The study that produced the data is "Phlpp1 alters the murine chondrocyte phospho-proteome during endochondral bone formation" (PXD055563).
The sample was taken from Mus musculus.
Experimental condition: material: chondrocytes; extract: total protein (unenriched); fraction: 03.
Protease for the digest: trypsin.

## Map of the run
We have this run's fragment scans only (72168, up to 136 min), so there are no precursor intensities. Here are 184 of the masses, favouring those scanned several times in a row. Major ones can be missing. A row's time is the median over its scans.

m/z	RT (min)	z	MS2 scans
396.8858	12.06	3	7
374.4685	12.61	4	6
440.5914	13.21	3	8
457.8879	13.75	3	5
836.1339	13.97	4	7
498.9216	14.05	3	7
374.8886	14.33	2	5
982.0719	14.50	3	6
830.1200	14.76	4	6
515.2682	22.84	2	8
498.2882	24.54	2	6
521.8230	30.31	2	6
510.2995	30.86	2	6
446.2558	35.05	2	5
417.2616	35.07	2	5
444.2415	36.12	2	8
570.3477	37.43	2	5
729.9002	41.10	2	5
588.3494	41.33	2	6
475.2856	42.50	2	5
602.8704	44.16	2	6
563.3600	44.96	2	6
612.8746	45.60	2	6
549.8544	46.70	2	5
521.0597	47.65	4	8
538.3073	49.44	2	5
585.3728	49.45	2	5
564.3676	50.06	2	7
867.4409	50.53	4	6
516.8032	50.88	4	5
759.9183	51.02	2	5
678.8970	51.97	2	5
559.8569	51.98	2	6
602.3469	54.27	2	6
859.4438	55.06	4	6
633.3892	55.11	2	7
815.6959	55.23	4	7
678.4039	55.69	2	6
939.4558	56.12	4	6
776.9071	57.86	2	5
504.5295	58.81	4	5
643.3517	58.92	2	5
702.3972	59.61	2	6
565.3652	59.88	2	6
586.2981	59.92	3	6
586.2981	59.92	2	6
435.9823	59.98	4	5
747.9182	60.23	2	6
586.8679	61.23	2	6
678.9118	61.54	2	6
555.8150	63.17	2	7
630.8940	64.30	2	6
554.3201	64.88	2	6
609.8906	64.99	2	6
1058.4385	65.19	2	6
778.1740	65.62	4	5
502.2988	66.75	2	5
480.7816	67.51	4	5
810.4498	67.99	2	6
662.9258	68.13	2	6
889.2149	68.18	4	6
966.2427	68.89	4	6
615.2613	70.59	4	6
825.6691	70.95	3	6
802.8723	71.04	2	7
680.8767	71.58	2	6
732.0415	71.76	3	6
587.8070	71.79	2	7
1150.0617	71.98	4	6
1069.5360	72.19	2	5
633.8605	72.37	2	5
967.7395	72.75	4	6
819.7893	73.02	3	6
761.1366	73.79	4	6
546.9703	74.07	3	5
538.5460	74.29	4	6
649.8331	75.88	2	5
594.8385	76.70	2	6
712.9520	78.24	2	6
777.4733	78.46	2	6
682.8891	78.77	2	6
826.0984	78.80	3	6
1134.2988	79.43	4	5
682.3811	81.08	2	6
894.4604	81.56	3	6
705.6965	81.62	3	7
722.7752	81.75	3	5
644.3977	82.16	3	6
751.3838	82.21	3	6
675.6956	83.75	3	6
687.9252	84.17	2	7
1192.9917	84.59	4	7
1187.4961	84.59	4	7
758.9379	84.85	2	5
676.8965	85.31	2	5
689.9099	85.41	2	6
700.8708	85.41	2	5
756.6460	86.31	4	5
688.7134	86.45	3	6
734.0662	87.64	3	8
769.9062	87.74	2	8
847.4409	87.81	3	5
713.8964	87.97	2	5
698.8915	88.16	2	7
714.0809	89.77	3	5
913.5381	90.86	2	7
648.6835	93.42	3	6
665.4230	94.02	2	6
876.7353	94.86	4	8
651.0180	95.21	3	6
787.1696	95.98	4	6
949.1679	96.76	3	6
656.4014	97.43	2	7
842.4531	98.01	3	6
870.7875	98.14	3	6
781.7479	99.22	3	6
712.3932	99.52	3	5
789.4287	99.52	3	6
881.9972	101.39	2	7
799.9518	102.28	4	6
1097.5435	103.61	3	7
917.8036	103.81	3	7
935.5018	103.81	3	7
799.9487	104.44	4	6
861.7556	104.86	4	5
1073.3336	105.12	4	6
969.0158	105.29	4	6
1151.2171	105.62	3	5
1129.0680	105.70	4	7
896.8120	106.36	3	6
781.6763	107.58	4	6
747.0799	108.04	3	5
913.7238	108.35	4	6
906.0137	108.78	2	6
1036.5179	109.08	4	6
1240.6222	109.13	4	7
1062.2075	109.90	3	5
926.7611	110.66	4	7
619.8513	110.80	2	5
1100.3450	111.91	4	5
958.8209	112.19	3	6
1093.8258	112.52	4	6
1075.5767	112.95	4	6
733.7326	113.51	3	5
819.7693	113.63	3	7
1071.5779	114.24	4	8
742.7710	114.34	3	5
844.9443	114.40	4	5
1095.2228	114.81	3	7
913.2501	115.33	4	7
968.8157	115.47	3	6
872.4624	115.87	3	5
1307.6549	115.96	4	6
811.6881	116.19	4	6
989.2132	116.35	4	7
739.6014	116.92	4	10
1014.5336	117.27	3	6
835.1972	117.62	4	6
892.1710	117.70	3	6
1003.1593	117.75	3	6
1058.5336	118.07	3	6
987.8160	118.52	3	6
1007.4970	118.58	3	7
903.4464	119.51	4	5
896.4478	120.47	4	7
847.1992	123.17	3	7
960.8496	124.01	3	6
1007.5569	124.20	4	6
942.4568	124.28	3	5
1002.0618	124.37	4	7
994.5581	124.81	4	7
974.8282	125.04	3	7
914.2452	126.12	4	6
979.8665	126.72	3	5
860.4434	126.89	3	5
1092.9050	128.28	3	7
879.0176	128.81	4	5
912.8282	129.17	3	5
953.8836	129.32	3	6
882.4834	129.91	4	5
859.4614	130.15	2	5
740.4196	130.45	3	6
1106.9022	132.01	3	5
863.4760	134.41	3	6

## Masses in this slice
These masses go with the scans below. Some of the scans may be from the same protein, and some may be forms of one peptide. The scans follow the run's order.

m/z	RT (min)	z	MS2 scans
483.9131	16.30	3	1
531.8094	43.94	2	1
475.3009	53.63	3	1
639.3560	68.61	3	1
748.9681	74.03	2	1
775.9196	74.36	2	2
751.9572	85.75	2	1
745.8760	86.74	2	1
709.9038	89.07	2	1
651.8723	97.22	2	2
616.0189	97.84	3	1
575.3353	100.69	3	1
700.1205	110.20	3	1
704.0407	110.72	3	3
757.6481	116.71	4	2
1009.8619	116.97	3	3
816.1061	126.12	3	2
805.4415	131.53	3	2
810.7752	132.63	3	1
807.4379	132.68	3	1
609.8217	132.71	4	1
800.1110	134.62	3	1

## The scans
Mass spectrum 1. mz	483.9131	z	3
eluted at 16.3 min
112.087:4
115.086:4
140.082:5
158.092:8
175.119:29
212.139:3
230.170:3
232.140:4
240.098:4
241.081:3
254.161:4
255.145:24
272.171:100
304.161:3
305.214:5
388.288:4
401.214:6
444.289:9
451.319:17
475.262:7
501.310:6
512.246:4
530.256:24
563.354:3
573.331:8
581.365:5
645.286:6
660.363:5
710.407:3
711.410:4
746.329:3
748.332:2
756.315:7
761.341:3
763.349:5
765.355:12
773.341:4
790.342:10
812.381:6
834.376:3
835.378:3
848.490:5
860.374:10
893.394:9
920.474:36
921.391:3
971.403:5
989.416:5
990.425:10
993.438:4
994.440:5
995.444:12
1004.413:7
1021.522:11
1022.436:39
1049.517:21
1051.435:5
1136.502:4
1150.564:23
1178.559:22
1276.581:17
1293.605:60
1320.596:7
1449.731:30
Annotated peaks: 175.119 (y1 +R); 272.171 (y2 +P); 401.214 (y3 +E); 530.256 (y4 +E); 645.286 (y5 +D); 773.341 (y6 +Q); 860.374 (y7 +S); 989.416 (y8 +E); 920.474 (b5); 1049.517 (b6 +E); 1178.559 (b7 +E); 158.092 (y1-17); 254.161 (y2-18); 255.145 (y2-17); 512.246 (y4-18); 756.315 (y6-17); 971.403 (y8-18); 573.331 (b2-17); 660.363 (b3-17); 1021.522 (a6); 1150.564 (a7); 1449.731 (prec); 112.087 (immonium R-17); 305.214 (intact tag)
Best candidate: [TMTpro]-RESQDEEPR
Confidence: secure, 99%
From: Epidermal growth factor receptor kinase substrate 8-like protein 2 (Eps8l2, Q99K30)

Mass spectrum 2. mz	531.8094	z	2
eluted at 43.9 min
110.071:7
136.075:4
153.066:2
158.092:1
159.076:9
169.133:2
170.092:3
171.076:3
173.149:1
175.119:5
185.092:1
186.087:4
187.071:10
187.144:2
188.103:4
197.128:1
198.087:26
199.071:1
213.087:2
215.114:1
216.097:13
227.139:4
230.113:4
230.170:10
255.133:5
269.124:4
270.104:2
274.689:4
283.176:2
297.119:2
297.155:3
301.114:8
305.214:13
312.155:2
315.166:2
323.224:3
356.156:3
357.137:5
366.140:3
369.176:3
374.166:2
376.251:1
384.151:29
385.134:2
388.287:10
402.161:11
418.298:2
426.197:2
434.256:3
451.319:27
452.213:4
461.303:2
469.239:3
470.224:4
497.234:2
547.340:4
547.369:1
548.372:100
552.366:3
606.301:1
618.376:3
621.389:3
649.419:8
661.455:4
Annotated peaks: 451.319 (y1 +K[TMTpro]); 548.372 (y2 +P); 661.455 (y3 +L); 187.071 (b2 +DA); 301.114 (b3 +N); 402.161 (b4 +T); 384.151 (b4-18); 385.134 (b4-17); 497.234 (b5-18); 159.076 (a2); 374.166 (a4); 158.092 (int. AN-28); 186.087 (int. AN); 188.103 (int. NT-28); 198.087 (int. NT-18); 216.097 (int. NT); 305.214 (intact tag)
Best candidate: DANTLPK[TMTpro]
Confidence: probable, 95%
From: Arfaptin-1 (Arfip1, G5E8V9)

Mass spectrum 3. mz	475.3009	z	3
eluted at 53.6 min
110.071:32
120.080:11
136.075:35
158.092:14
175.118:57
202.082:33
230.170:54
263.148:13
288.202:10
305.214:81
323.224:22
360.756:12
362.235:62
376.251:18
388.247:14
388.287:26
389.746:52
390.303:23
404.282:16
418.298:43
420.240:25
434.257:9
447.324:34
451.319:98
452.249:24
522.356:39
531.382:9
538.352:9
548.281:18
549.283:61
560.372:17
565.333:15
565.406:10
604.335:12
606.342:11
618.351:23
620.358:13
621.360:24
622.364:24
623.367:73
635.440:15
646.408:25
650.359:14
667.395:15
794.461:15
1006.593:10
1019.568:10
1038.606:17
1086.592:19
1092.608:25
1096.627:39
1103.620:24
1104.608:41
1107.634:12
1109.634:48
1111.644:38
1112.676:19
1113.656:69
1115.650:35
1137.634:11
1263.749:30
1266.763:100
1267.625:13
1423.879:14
Annotated peaks: 175.118 (y1 +R); 389.746 (y4^2 +GNK[TMTpro]); 1006.593 (y6 +LD); 418.298 (b1 +[TMTpro]-I); 531.382 (b2 +L); 646.408 (b3 +D); 158.092 (y1-17); 390.303 (a1); 1423.879 (prec); 305.214 (intact tag)
Best candidate: [TMTpro]-ILDGNK[TMTpro]R
Confidence: probable, 90%
From: Transportin-2 (Tnpo2, Q99LG2)

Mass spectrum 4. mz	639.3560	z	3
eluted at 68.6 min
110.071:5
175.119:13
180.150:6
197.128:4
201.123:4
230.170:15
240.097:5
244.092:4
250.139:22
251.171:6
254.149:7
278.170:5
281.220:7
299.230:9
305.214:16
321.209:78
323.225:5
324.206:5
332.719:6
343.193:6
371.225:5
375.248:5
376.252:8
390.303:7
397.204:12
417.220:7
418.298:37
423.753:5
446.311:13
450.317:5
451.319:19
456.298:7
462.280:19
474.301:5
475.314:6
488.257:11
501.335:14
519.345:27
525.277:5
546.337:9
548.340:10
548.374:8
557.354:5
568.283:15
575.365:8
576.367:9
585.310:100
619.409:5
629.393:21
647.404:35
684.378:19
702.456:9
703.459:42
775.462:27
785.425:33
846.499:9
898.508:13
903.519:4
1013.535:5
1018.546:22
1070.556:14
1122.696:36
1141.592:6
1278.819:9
Annotated peaks: 175.119 (y1 +R); 417.220 (y4 +GGQ); 488.257 (y5 +A); 585.310 (y6 +P); 684.378 (y7 +V); 785.425 (y8 +T); 898.508 (y9 +L); 1013.535 (y10 +D); 1070.556 (y11 +G); 1141.592 (y12 +A); 418.298 (b1 +[TMTpro]-L); 519.345 (b2 +T); 647.404 (b3 +Q); 775.462 (b4 +Q); 846.499 (b5 +A); 903.519 (b6 +G); 1018.546 (b7 +D); 568.283 (y6-17); 501.335 (b2-18); 629.393 (b3-18); 390.303 (a1); 619.409 (a3); 197.128 (int. VP); 201.123 (int. TV); 244.092 (int. AGD); 305.214 (intact tag)
Best candidate: [TMTpro]-LTQQAGDLTVPAGGQR
Confidence: secure, 99%
From: Arfaptin-1 (Arfip1, G5E8V9)

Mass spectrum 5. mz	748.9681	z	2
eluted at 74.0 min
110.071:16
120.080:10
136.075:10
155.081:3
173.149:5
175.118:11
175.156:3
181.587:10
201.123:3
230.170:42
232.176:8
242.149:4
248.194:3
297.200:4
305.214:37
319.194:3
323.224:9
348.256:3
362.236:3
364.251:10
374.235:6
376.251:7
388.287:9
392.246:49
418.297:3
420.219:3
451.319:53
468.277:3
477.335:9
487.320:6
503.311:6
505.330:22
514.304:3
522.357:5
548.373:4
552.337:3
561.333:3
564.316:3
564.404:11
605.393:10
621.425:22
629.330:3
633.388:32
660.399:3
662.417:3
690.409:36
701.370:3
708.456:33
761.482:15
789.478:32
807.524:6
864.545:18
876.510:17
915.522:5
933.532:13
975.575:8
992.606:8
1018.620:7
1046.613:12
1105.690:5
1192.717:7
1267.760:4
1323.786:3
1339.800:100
Annotated peaks: 451.319 (y1 +K[TMTpro]); 564.404 (y2 +L); 621.425 (y3 +G); 708.456 (y4 +S); 807.524 (y5 +V); 864.545 (y6 +G); 992.606 (y7 +Q); 1105.690 (y8 +L); 392.246 (b1 +[TMTpro]-S); 505.330 (b2 +L); 633.388 (b3 +Q); 690.409 (b4 +G); 789.478 (b5 +V); 876.510 (b6 +S); 933.532 (b7 +G); 1046.613 (b8 +L); 975.575 (y7-17); 487.320 (b2-18); 915.522 (b7-18); 364.251 (a1); 477.335 (a2); 605.393 (a3); 662.417 (a4); 761.482 (a5); 1018.620 (a8); 242.149 (int. LQ); 305.214 (intact tag)
Best candidate: [TMTpro]-SLQGVSGLK[TMTpro]
Confidence: secure, 99%
From: Serine palmitoyltransferase 1 (Sptlc1, O35704)

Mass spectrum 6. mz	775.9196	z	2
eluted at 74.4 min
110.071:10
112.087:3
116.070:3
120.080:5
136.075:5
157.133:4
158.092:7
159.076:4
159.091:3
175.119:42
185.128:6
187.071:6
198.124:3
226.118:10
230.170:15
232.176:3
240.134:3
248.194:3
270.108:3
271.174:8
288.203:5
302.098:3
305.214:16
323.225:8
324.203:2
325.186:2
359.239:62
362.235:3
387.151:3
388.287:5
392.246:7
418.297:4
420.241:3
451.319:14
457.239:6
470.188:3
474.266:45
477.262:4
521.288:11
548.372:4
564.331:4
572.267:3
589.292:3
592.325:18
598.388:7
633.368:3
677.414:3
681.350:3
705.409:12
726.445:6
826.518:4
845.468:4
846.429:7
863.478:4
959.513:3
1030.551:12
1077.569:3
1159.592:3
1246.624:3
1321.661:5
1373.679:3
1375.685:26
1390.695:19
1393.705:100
Annotated peaks: 175.119 (y1 +R); 288.203 (y2 +I); 359.239 (y3 +A); 474.266 (y4 +D); 589.292 (y5 +D); 846.429 (y8 +ASV); 959.513 (y9 +I); 1030.551 (y10 +A); 1159.592 (y11 +E); 392.246 (b1 +[TMTpro]-S); 521.288 (b2 +E); 592.325 (b3 +A); 705.409 (b4 +I); 863.478 (b6 +AS); 1077.569 (b8 +VD); 158.092 (y1-17); 271.174 (y2-17); 457.239 (y4-17); 572.267 (y5-17); 845.468 (b6-18); 564.331 (a3); 677.414 (a4); 157.133 (int. AI-28); 159.076 (int. AS); 185.128 (int. AI); 187.071 (int. DA); 302.098 (int. DDA); 112.087 (immonium R-17); 305.214 (intact tag)
Best candidate: [TMTpro]-SEAIASVDDAIR
Confidence: secure, 99%
From: Epidermal growth factor receptor kinase substrate 8-like protein 2 (Eps8l2, Q99K30)

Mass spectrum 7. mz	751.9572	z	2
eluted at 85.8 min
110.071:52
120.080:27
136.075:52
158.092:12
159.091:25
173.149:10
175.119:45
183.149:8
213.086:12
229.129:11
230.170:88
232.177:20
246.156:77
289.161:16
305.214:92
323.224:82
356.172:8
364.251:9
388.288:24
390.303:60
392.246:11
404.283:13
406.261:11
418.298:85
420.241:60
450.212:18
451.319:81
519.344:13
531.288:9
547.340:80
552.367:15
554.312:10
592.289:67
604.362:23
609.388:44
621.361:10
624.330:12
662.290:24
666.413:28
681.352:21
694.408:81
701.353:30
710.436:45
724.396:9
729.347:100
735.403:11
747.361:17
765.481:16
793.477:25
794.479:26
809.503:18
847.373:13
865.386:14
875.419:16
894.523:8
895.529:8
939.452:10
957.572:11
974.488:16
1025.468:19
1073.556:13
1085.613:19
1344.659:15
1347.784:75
Annotated peaks: 451.319 (y1 +K[TMTpro]); 552.367 (y2 +T); 609.388 (y3 +G); 710.436 (y4 +T); 809.503 (y5 +V); 1085.613 (y7 +EF); 418.298 (b1 +[TMTpro]-I); 547.340 (b2 +E); 694.408 (b3 +F); 793.477 (b4 +V); 894.523 (b5 +T); 390.303 (a1); 519.344 (a2); 666.413 (a3); 765.481 (a4); 120.080 (immonium F); 305.214 (intact tag); 794.479 (b4+i); 895.529 (b5+i)
Best candidate: [TMTpro]-IEFVTGTK[TMTpro]
Confidence: secure, 99%
From: SAP30-binding protein (Sap30bp, Q02614)

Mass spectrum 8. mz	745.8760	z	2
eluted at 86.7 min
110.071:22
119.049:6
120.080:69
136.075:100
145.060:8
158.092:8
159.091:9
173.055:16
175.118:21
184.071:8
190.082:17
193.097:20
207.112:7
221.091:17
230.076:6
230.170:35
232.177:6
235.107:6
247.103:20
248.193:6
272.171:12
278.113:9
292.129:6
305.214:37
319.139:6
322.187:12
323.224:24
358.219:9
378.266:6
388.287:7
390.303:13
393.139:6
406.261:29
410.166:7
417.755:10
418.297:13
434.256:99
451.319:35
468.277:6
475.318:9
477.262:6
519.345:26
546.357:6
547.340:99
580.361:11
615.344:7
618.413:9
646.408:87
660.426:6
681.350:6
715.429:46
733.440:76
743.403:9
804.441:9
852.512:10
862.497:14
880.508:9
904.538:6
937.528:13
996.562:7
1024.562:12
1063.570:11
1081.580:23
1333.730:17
Annotated peaks: 190.082 (y2 +GN); 247.103 (y3 +G); 410.166 (y4 +Y); 434.256 (b1 +[TMTpro]-E); 547.340 (b2 +I); 646.408 (b3 +V); 733.440 (b4 +S); 880.508 (b5 +F); 937.528 (b6 +G); 1024.562 (b7 +S); 1081.580 (b8 +G); 173.055 (y2-17); 230.076 (y3-17); 393.139 (y4-17); 715.429 (b4-18); 862.497 (b5-18); 1063.570 (b8-18); 406.261 (a1); 519.345 (a2); 618.413 (a3); 852.512 (a5); 996.562 (a7); 145.060 (int. GS); 193.097 (int. GY-28); 207.112 (int. SF-28); 221.091 (int. GY); 235.107 (int. SF); 278.113 (int. GYG); 292.129 (int. SFG); 120.080 (immonium F); 136.075 (immonium Y); 305.214 (intact tag)
Best candidate: [TMTpro]-EIVSFGSGYGGN
Confidence: secure, 99%
From: Phosphoenolpyruvate carboxykinase [GTP], mitochondrial (Pck2, Q8BH04)

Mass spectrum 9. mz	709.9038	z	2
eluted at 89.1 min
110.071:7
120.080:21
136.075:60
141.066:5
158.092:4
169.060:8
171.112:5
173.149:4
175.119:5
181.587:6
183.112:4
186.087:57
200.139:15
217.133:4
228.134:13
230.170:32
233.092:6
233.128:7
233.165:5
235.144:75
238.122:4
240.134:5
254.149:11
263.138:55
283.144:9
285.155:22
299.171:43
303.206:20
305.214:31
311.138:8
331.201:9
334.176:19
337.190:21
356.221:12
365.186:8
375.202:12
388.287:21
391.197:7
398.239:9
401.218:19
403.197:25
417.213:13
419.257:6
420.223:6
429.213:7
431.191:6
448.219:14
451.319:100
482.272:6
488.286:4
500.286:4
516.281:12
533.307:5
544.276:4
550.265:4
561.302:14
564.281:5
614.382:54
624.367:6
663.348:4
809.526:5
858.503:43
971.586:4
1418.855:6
Annotated peaks: 451.319 (y1 +K[TMTpro]); 614.382 (y2 +Y); 858.503 (y4 +FP); 971.586 (y5 +L); 263.138 (b2 +YV); 334.176 (b3 +A); 448.219 (b4 +N); 561.302 (b5 +L); 431.191 (b4-17); 544.276 (b5-17); 235.144 (a2); 420.223 (a4); 533.307 (a5); 158.092 (int. AN-28); 171.112 (int. VA); 186.087 (int. AN); 200.139 (int. NL-28); 228.134 (int. NL); 285.155 (int. VAN); 299.171 (int. ANL); 375.202 (int. NLF); 398.239 (int. VANL); 120.080 (immonium F); 136.075 (immonium Y); 305.214 (intact tag)
Best candidate: YVANLFPYK[TMTpro]
Confidence: secure, 99%
From: Inorganic pyrophosphatase (Ppa1, Q9D819)

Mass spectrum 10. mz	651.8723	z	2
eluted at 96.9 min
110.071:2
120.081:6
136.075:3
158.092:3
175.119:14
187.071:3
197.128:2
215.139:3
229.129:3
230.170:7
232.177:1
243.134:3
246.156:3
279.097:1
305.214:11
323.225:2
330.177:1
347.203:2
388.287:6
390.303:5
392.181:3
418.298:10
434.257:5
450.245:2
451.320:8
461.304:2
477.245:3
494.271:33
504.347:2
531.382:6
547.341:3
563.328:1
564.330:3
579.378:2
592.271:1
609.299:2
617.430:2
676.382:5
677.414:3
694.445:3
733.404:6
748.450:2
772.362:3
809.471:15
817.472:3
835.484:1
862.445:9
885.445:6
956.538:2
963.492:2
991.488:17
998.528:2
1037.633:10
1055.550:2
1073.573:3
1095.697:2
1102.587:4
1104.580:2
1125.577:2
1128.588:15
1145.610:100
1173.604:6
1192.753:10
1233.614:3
Annotated peaks: 175.119 (y1 +R); 246.156 (y2 +A); 347.203 (y3 +T); 494.271 (y4 +F); 609.299 (y5 +D); 772.362 (y6 +Y); 885.445 (y7 +L); 418.298 (b1 +[TMTpro]-I); 531.382 (b2 +L); 694.445 (b3 +Y); 809.471 (b4 +D); 956.538 (b5 +F); 158.092 (y1-17); 229.129 (y2-17); 330.177 (y3-17); 477.245 (y4-17); 592.271 (y5-17); 390.303 (a1); 392.181 (int. LYD); 120.081 (immonium F); 136.075 (immonium Y); 305.214 (intact tag)
Best candidate: [TMTpro]-ILYDFTAR
Confidence: secure, 99%
From: Epidermal growth factor receptor kinase substrate 8-like protein 2 (Eps8l2, Q99K30)
Probable second peptide in the scan: [TMTpro]-SATLASIDAELQK[TMTpro] [z=3] - 451.320 (y1); 564.330 (b3); 579.378 (y2); 677.414 (b4); 748.450 (b5); 835.484 (b6)

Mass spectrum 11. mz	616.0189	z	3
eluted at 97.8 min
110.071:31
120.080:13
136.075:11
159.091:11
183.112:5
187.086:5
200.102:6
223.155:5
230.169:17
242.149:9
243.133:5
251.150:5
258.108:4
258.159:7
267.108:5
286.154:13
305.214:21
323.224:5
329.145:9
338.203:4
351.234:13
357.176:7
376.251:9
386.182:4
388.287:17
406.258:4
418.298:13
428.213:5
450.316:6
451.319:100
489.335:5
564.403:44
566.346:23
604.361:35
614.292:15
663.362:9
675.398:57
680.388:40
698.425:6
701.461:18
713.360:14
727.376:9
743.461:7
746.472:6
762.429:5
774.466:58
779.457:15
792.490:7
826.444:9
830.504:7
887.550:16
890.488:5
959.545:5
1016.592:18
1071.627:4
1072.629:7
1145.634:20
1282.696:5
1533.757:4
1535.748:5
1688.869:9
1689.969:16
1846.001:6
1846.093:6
Annotated peaks: 451.319 (y1 +K[TMTpro]); 566.346 (y2 +D); 680.388 (y3 +N); 779.457 (y4 +V); 286.154 (b2 +VW); 614.292 (b5 +AQE); 713.360 (b6 +V); 826.444 (b7 +L); 663.362 (y3-17); 762.429 (y4-17); 890.488 (y5-17); 258.159 (a2); 329.145 (int. AQE); 357.176 (int. QEV); 386.182 (int. WAQ); 428.213 (int. AQEV); 159.091 (immonium W); 305.214 (intact tag)
Best candidate: VWAQEVLLQVNDK[TMTpro]
Confidence: secure, 99%
From: Epidermal growth factor receptor kinase substrate 8-like protein 2 (Eps8l2, Q99K30)

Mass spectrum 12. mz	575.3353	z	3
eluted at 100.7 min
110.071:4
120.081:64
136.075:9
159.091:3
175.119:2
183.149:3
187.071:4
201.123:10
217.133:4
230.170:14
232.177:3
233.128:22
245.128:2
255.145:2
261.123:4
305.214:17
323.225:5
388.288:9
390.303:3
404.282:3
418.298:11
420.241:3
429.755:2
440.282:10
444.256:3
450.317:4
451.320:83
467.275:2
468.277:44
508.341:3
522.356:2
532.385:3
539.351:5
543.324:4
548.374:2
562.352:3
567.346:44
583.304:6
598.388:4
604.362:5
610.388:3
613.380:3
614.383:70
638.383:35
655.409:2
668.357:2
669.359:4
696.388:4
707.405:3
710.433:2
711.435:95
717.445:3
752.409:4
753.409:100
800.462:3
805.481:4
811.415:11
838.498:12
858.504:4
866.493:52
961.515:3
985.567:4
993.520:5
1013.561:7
Relative to scan 9, this peptide measures about 305.19 Da heavier. The peaks in common include that scan's y1, y2 and y4. Shifted by that mass: that scan's b4 to 753.409, b5 to 866.493.
Annotated peaks: 451.320 (y1 +K[TMTpro]); 614.383 (y2 +Y); 711.435 (y3 +P); 858.504 (y4 +F); 429.755 (y4^2); 468.277 (b1 +[TMTpro]-Y); 567.346 (b2 +V); 638.383 (b3 +A); 753.409 (b4 +N[Deamidated]); 866.493 (b5 +L); 1013.561 (b6 +F); 440.282 (a1); 539.351 (a2); 610.388 (a3); 838.498 (a5); 985.567 (a6); 187.071 (int. AN[Deamidated]); 217.133 (int. FP-28); 233.128 (int. PY-28); 245.128 (int. FP); 261.123 (int. PY); 120.081 (immonium F); 136.075 (immonium Y); 305.214 (intact tag)
Best candidate: [TMTpro]-YVAN[Deamidated]LFPYK[TMTpro]
Confidence: secure, 99%
From: Inorganic pyrophosphatase (Ppa1, Q9D819)

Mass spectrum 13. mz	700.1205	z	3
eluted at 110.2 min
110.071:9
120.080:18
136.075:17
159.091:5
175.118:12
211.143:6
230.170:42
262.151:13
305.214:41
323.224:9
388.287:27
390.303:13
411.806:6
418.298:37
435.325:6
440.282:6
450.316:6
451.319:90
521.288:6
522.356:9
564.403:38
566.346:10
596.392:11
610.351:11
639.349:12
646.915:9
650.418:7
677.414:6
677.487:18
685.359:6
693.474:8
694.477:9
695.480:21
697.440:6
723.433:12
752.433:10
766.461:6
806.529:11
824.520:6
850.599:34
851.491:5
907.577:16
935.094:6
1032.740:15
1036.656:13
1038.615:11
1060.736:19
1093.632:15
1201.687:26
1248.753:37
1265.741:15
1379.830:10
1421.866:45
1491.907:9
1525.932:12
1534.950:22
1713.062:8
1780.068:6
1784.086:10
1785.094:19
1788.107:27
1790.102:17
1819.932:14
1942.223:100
Annotated peaks: 451.319 (y1 +K[TMTpro]); 564.403 (y2 +L); 677.487 (y3 +L); 806.529 (y4 +E); 907.577 (y5 +T); 1038.615 (y6 +M); 1248.753 (y8 +PL); 418.298 (b1 +[TMTpro]-L); 850.599 (b2 +K[TMTpro]); 1060.736 (b4 +PL); 596.392 (b5^2 +M); 646.915 (b6^2 +T); 1421.866 (b7 +E); 1534.950 (b8 +L); 824.520 (b9^2 +L); 522.356 (b4-17^2); 390.303 (a1); 1032.740 (a4); 685.359 (int. PLMTEL); 305.214 (intact tag)
Best candidate: [TMTpro]-LK[TMTpro]PLMTELLK[TMTpro]
Confidence: secure, 99%
From: Transportin-2 (Tnpo2, Q99LG2) (or a close relative)

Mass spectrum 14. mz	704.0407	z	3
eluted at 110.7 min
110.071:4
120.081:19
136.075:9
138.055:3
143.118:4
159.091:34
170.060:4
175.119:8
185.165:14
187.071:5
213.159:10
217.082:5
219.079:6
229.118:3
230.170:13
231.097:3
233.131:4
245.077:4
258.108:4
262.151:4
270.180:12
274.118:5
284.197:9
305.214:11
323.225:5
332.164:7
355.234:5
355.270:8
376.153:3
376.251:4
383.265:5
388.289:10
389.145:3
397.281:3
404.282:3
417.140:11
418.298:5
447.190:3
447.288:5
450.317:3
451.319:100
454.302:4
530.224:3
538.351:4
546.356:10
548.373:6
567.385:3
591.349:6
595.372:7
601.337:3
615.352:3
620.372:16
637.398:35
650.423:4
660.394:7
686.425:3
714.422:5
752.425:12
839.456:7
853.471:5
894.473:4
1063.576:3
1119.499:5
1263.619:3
Annotated peaks: 451.319 (y1 +K[TMTpro]); 637.398 (y2 +W); 752.425 (y3 +D); 853.471 (y4 +T); 213.159 (b2 +VL); 270.180 (b3 +G); 383.265 (b4 +I); 567.385 (b6 +LA); 714.422 (b7 +M[Oxidation]); 620.372 (y2-17); 650.423 (b7-64); 185.165 (a2); 355.270 (a4); 686.425 (a7); 187.071 (int. EG); 217.082 (int. TD); 219.079 (int. AM[Oxidation]); 229.118 (int. ID); 231.097 (int. ET); 245.077 (int. DE); 284.197 (int. LGI); 332.164 (int. LAM[Oxidation]); 355.234 (int. GILA); 376.153 (int. M[Oxidation]ID); 397.281 (int. LGIL); 447.190 (int. AM[Oxidation]ID); 159.091 (immonium W); 305.214 (intact tag)
Best candidate: VLGILAM[Oxidation]IDEGETDWK[TMTpro]
Confidence: secure, 99%
From: Inorganic pyrophosphatase (Ppa1, Q9D819)

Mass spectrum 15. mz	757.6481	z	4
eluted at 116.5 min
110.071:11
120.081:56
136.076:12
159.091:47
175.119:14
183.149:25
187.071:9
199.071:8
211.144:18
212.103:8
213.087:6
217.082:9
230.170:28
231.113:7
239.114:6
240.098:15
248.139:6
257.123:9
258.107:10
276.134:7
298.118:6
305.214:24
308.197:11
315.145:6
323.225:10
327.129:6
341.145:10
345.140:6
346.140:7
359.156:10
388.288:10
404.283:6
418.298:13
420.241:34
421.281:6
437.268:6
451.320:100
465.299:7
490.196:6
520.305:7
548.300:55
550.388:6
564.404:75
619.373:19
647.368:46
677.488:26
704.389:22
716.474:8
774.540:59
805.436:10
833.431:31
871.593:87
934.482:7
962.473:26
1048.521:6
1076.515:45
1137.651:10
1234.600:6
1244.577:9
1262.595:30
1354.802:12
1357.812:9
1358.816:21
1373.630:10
Annotated peaks: 451.320 (y1 +K[TMTpro]); 564.404 (y2 +L); 677.488 (y3 +L); 774.540 (y4 +P); 871.593 (y5 +P); 420.241 (b1 +[TMTpro]-D); 548.300 (b2 +Q); 647.368 (b3 +V); 704.389 (b4 +G); 833.431 (b5 +E); 962.473 (b6 +E); 1076.515 (b7 +N); 1262.595 (b8 +W); 1244.577 (b8-18); 1373.630 (b9-17); 520.305 (a2); 619.373 (a3); 805.436 (a5); 934.482 (a6); 1048.521 (a7); 1234.600 (a8); 183.149 (int. PL-28); 187.071 (int. GE); 199.071 (int. SE-18); 211.144 (int. PL); 217.082 (int. SE); 240.098 (int. EQ-18); 248.139 (int. QF-28); 257.123 (int. QQ); 258.107 (int. EQ); 276.134 (int. QF); 308.197 (int. PPL); 315.145 (int. WQ); 327.129 (int. SEQ-18); 345.140 (int. SEQ); 421.281 (int. PPLL); 120.081 (immonium F); 159.091 (immonium W); 305.214 (intact tag)
Best candidate: [TMTpro]-DQVGEENWQQFSEQFPPLLK[TMTpro]
Confidence: secure, 99%
From: Transportin-2 (Tnpo2, Q99LG2)

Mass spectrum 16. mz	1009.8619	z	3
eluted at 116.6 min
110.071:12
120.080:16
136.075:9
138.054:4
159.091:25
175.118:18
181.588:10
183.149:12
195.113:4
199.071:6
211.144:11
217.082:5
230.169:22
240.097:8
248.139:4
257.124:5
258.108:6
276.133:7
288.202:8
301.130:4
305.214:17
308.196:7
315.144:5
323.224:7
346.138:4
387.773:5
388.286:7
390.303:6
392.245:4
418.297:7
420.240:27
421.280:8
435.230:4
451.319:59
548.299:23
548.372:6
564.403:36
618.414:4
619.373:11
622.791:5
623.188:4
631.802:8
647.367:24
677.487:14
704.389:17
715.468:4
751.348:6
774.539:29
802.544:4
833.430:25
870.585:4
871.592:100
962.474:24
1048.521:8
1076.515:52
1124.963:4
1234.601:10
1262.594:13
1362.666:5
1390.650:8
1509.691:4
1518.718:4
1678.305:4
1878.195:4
The same neutral mass as scan 15, in a different charge state and at about the same time. Shared peaks include scan 15's b6, b7, b8, y1, y2, y3, y4 and y5.
Annotated peaks: 451.319 (y1 +K[TMTpro]); 564.403 (y2 +L); 677.487 (y3 +L); 774.539 (y4 +P); 387.773 (y4^2); 871.592 (y5 +P); 420.240 (b1 +[TMTpro]-D); 548.299 (b2 +Q); 647.367 (b3 +V); 704.389 (b4 +G); 833.430 (b5 +E); 962.474 (b6 +E); 1076.515 (b7 +N); 1262.594 (b8 +W); 1390.650 (b9 +Q); 1518.718 (b10 +Q); 392.245 (a1); 619.373 (a3); 1048.521 (a7); 1234.601 (a8); 1362.666 (a9); 183.149 (int. PL-28); 195.113 (int. PP); 199.071 (int. SE-18); 211.144 (int. PL); 217.082 (int. SE); 240.097 (int. EQ-18); 248.139 (int. QF-28); 257.124 (int. QQ); 258.108 (int. EQ); 276.133 (int. QF); 301.130 (int. NW); 308.196 (int. PPL); 315.144 (int. WQ); 421.280 (int. PPLL); 120.080 (immonium F); 159.091 (immonium W); 305.214 (intact tag)
Best candidate: [TMTpro]-DQVGEENWQQFSEQFPPLLK[TMTpro]
Confidence: secure, 99%
From: Transportin-2 (Tnpo2, Q99LG2)

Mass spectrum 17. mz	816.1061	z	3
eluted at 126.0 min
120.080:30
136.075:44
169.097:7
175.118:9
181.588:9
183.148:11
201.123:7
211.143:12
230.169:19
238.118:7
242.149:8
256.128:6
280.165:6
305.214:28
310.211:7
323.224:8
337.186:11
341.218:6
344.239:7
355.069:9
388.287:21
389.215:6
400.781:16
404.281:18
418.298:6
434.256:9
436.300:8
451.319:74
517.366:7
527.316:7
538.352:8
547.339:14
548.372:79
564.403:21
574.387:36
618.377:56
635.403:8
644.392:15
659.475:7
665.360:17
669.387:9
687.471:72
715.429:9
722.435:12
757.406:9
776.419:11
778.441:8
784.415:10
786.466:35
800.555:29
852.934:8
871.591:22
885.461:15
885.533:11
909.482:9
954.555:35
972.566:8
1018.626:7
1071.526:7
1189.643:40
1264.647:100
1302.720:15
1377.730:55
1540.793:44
Annotated peaks: 451.319 (y1 +K[TMTpro]); 669.387 (y2 +W[Dioxidation]); 784.415 (y3 +D); 885.461 (y4 +T); 1071.526 (y6 +GE); 404.281 (b1 +[TMTpro]-V); 517.366 (b2 +L); 574.387 (b3 +G); 687.471 (b4 +I); 800.555 (b5 +L); 871.591 (b6 +A); 1018.626 (b7 +M[Oxidation]); 659.475 (a4); 305.214 (intact tag)
Best candidate: [TMTpro]-VLGILAM[Oxidation]IDEGETDW[Dioxidation]K[TMTpro]
Confidence: probable, 90%
From: Inorganic pyrophosphatase (Ppa1, Q9D819)

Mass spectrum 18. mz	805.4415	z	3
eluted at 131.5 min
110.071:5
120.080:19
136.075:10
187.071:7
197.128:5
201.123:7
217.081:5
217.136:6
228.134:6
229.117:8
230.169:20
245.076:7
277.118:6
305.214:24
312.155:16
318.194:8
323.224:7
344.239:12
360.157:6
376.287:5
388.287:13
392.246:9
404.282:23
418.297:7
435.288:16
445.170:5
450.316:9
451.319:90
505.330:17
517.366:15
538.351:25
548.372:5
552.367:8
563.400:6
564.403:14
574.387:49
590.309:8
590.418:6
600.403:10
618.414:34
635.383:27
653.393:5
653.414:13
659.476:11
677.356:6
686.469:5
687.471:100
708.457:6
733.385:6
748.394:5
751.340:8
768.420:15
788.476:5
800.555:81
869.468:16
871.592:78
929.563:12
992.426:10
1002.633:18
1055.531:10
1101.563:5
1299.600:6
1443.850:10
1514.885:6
Compared with scan 14, this peptide measures about 304.20 Da heavier. Shared peaks include that scan's y1. Shifted by that mass: scan 14's b2 to 517.366, b3 to 574.387, b4 to 687.471, b6 to 871.592.
Annotated peaks: 451.319 (y1 +K[TMTpro]); 653.393 (y2 +W[Oxidation]); 768.420 (y3 +D); 869.468 (y4 +T); 1055.531 (y6 +GE); 1299.600 (y8 +DE); 404.282 (b1 +[TMTpro]-V); 517.366 (b2 +L); 574.387 (b3 +G); 687.471 (b4 +I); 800.555 (b5 +L); 871.592 (b6 +A); 1002.633 (b7 +M); 635.383 (y2-18); 376.287 (a1); 659.476 (a4); 187.071 (int. EG); 201.123 (int. ID-28); 217.081 (int. TD); 229.117 (int. ID); 245.076 (int. DE); 360.157 (int. MID); 305.214 (intact tag)
Best candidate: [TMTpro]-VLGILAMIDEGETDW[Oxidation]K[TMTpro]
Confidence: probable, 90%
From: Inorganic pyrophosphatase (Ppa1, Q9D819)

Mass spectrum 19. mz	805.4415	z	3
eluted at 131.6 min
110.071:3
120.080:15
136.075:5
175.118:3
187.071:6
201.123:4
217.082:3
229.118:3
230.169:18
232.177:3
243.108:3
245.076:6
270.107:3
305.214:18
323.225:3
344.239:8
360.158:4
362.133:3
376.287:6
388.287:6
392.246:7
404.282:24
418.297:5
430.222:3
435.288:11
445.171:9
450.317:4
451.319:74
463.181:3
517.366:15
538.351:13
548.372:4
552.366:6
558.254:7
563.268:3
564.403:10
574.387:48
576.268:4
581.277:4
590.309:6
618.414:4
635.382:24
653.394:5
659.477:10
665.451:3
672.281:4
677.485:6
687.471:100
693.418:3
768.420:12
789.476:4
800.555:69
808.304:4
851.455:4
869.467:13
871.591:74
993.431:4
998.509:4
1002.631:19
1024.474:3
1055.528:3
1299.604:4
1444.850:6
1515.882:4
Same precursor as scan 18 and at about the same time. Shared peaks include scan 18's b6, b7, y1, y2, y3, y4, y6 and y8.
Annotated peaks: 451.319 (y1 +K[TMTpro]); 653.394 (y2 +W[Oxidation]); 768.420 (y3 +D); 869.467 (y4 +T); 998.509 (y5 +E); 1055.528 (y6 +G); 1299.604 (y8 +DE); 404.282 (b1 +[TMTpro]-V); 517.366 (b2 +L); 574.387 (b3 +G); 687.471 (b4 +I); 800.555 (b5 +L); 871.591 (b6 +A); 1002.631 (b7 +M); 635.382 (y2-18); 851.455 (y4-18); 376.287 (a1); 659.477 (a4); 187.071 (int. EG); 201.123 (int. ID-28); 217.082 (int. TD); 229.118 (int. ID); 245.076 (int. DE); 360.158 (int. MID); 305.214 (intact tag)
Best candidate: [TMTpro]-VLGILAMIDEGETDW[Oxidation]K[TMTpro]
Confidence: probable, 90%
From: Inorganic pyrophosphatase (Ppa1, Q9D819)

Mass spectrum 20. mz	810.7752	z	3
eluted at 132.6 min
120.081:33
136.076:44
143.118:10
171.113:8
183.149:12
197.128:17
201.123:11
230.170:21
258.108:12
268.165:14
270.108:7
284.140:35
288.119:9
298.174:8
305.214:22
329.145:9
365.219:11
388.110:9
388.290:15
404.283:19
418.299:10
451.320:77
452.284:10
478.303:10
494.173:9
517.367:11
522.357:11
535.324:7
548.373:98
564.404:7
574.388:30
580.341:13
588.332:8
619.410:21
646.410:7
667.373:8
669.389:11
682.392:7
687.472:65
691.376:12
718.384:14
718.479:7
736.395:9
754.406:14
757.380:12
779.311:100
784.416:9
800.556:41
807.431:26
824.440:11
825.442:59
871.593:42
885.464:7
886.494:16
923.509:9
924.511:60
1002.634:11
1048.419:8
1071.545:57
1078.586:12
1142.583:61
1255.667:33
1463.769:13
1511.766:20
Against scan 17, this peptide measures about 15.99 Da lighter. Recurring here: scan 17's b3, b4, b5, b6, y1, y2, y3 and y4. Shifted by that mass: scan 17's b7 to 1002.634.
Annotated peaks: 451.320 (y1 +K[TMTpro]); 669.389 (y2 +W[Dioxidation]); 784.416 (y3 +D); 885.464 (y4 +T); 404.283 (b1 +[TMTpro]-V); 517.367 (b2 +L); 574.388 (b3 +G); 687.472 (b4 +I); 800.556 (b5 +L); 871.593 (b6 +A); 1002.634 (b7 +M); 270.108 (int. GET-18); 288.119 (int. GET); 305.214 (intact tag)
Best candidate: [TMTpro]-VLGILAMIDEGETDW[Dioxidation]K[TMTpro]
Confidence: probable, 90%
From: Inorganic pyrophosphatase (Ppa1, Q9D819)

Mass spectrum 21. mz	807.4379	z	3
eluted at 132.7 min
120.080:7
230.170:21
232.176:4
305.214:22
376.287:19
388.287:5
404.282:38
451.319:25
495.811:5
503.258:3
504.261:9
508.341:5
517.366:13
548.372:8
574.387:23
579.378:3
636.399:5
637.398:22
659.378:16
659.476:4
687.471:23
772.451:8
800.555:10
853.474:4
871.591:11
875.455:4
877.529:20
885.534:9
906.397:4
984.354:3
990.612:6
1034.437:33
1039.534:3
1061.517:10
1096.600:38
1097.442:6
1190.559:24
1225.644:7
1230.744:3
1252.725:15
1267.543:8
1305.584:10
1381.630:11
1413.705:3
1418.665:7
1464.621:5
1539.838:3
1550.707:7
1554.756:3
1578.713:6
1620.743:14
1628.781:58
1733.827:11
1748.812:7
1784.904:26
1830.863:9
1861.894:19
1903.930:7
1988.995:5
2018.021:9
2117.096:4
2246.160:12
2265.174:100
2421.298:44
Compared with scan 18, the neutral mass is about 5.99 Da heavier. Shared peaks include that scan's b1, b2, b3, b4, b5, b6 and y1. Shifted by that mass: scan 18's y4 to 875.455, y6 to 1061.517, y8 to 1305.584.
Annotated peaks: 451.319 (y1 +K[TMTpro]); 637.398 (y2 +W); 875.455 (y4 +TD[Cation:Na]); 1061.517 (y6 +GE); 1190.559 (y7 +E); 1305.584 (y8 +D); 1418.665 (y9 +I); 1620.743 (y11 +AM); 1733.827 (y12 +L); 1903.930 (y14 +GI); 404.282 (b1 +[TMTpro]-V); 517.366 (b2 +L); 574.387 (b3 +G); 687.471 (b4 +I); 800.555 (b5 +L); 871.591 (b6 +A); 1230.744 (b9 +MID); 376.287 (a1); 659.476 (a4); 305.214 (intact tag)
Best candidate: [TMTpro]-VLGILAMIDEGETDWK[TMTpro] with a sodium ion in place of a proton (+21.982 Da) (unlocalised)
Confidence: probable, 90%
From: Inorganic pyrophosphatase (Ppa1, Q9D819)

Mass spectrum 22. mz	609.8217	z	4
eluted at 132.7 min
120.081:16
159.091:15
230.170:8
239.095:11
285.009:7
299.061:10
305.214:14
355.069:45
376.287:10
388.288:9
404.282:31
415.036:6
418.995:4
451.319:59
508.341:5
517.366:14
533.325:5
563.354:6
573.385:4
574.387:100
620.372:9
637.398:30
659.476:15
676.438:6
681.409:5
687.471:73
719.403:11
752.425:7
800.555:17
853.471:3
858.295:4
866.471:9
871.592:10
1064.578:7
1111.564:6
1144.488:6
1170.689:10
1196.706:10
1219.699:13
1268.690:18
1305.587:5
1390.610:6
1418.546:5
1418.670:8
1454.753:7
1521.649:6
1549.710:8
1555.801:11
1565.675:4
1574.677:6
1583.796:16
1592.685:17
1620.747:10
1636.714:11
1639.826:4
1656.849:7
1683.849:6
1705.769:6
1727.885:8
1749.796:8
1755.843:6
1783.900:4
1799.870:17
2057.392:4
Against scan 20, this peptide measures about 5.95 Da heavier. The peaks in common include that scan's b1, b2, b3, b4, b5, b6 and y1.
Annotated peaks: 451.319 (y1 +K[TMTpro]); 637.398 (y2 +W); 752.425 (y3 +D); 853.471 (y4 +T); 1565.675 (y10); 1636.714 (y11 +A); 1749.796 (y12 +L); 404.282 (b1 +[TMTpro]-V); 517.366 (b2 +L); 574.387 (b3 +G); 687.471 (b4 +I); 800.555 (b5 +L); 871.592 (b6 +A); 1268.690 (b9 +MID[Cation:Ca]); 1454.753 (b11 +EG); 1583.796 (b12 +E); 1799.870 (b14 +TD); 620.372 (y2-17); 376.287 (a1); 659.476 (a4); 1555.801 (a12); 159.091 (immonium W); 305.214 (intact tag)
Best candidate: [TMTpro]-VLGILAMIDEGETDWK[TMTpro] plus a calcium ion in place of two protons (+37.947 Da), site not determined
Confidence: probable, 90%
From: Inorganic pyrophosphatase (Ppa1, Q9D819)

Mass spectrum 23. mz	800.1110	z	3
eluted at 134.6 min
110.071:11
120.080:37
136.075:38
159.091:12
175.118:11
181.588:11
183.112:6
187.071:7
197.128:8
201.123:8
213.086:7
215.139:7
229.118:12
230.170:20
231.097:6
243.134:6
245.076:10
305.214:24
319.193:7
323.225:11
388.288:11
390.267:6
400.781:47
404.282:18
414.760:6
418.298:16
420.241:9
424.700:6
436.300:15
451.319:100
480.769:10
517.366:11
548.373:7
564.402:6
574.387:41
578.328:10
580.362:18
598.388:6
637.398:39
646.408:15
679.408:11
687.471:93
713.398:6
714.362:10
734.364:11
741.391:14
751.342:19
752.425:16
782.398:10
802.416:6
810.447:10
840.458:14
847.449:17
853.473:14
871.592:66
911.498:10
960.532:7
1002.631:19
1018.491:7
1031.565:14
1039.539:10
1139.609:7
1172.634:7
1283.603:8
Against scan 18, this peptide measures about 15.99 Da lighter. The peaks in common include that scan's b1, b2, b3, b4, b6, b7 and y1. Shifted by that mass: scan 18's y2 to 637.398, y3 to 752.425, y4 to 853.473, y6 to 1039.539, y8 to 1283.603.
Annotated peaks: 451.319 (y1 +K[TMTpro]); 637.398 (y2 +W); 752.425 (y3 +D); 853.473 (y4 +T); 1039.539 (y6 +GE); 1283.603 (y8 +DE); 404.282 (b1 +[TMTpro]-V); 517.366 (b2 +L); 574.387 (b3 +G); 687.471 (b4 +I); 871.592 (b6 +LA); 1002.631 (b7 +M); 187.071 (int. EG); 201.123 (int. ID-28); 213.086 (int. ET-18); 229.118 (int. ID); 231.097 (int. ET); 245.076 (int. DE); 159.091 (immonium W); 305.214 (intact tag)
Best candidate: [TMTpro]-VLGILAMIDEGETDWK[TMTpro]
Confidence: secure, 99%
From: Inorganic pyrophosphatase (Ppa1, Q9D819)

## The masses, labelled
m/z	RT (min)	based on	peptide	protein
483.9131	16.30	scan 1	[TMTpro]-RESQDEEPR	Eps8l2
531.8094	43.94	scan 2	DANTLPK[TMTpro]	Arfip1
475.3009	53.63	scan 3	[TMTpro]-ILDGNK[TMTpro]R	Tnpo2
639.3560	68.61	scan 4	[TMTpro]-LTQQAGDLTVPAGGQR	Arfip1
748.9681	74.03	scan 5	[TMTpro]-SLQGVSGLK[TMTpro]	Sptlc1
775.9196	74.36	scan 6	[TMTpro]-SEAIASVDDAIR	Eps8l2
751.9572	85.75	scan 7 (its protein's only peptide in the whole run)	[TMTpro]-IEFVTGTK[TMTpro]	Sap30bp (rests on one peptide)
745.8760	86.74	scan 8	[TMTpro]-EIVSFGSGYGGN	Pck2
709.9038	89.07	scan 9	YVANLFPYK[TMTpro]	Ppa1
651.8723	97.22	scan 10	[TMTpro]-ILYDFTAR	Eps8l2
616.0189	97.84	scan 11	VWAQEVLLQVNDK[TMTpro]	Eps8l2
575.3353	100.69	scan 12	[TMTpro]-YVAN[Deamidated]LFPYK[TMTpro]	Ppa1
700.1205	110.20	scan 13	[TMTpro]-LK[TMTpro]PLMTELLK[TMTpro]	Tnpo2 (or a close relative)
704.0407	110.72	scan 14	VLGILAM[Oxidation]IDEGETDWK[TMTpro]	Ppa1
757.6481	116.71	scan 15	[TMTpro]-DQVGEENWQQFSEQFPPLLK[TMTpro]	Tnpo2
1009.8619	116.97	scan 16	[TMTpro]-DQVGEENWQQFSEQFPPLLK[TMTpro]	Tnpo2
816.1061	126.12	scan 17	[TMTpro]-VLGILAM[Oxidation]IDEGETDW[Dioxidation]K[TMTpro]	Ppa1
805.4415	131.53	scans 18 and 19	[TMTpro]-VLGILAMIDEGETDW[Oxidation]K[TMTpro]	Ppa1
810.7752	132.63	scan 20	[TMTpro]-VLGILAMIDEGETDW[Dioxidation]K[TMTpro]	Ppa1
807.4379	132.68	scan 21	[TMTpro]-VLGILAMIDEGETDWK[TMTpro] + a sodium ion in place of a proton (+21.982 Da) (site open)	Ppa1
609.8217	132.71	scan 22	[TMTpro]-VLGILAMIDEGETDWK[TMTpro] + a calcium ion in place of two protons (+37.947 Da) (site open)	Ppa1
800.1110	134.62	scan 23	[TMTpro]-VLGILAMIDEGETDWK[TMTpro]	Ppa1

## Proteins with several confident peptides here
- Scans 1, 6, 10 and 11: 4 peptides of Epidermal growth factor receptor kinase substrate 8-like protein 2 (Eps8l2, Q99K30). These scans cover residues 65-76, 87-99, 240-248 and 502-509 of its 729 residues.
- Scans 2 and 4: 2 peptides of Arfaptin-1 (Arfip1, G5E8V9). These scans cover residues 88-103 and 283-289 of its 373 residues.
- Scans 3, 13, 15 and 16: 3 peptides of Transportin-2 (Tnpo2, Q99LG2). These scans cover residues 475-484, 486-492 and 859-878 of its 887 residues. 1 of the peptides could also come from a close relative.
- Scans 9, 12, 14, 17, 18, 19, 20, 21, 22 and 23: 2 peptides of Inorganic pyrophosphatase (Ppa1, Q9D819). These scans cover residues 80-88 and 140-155 of its 289 residues.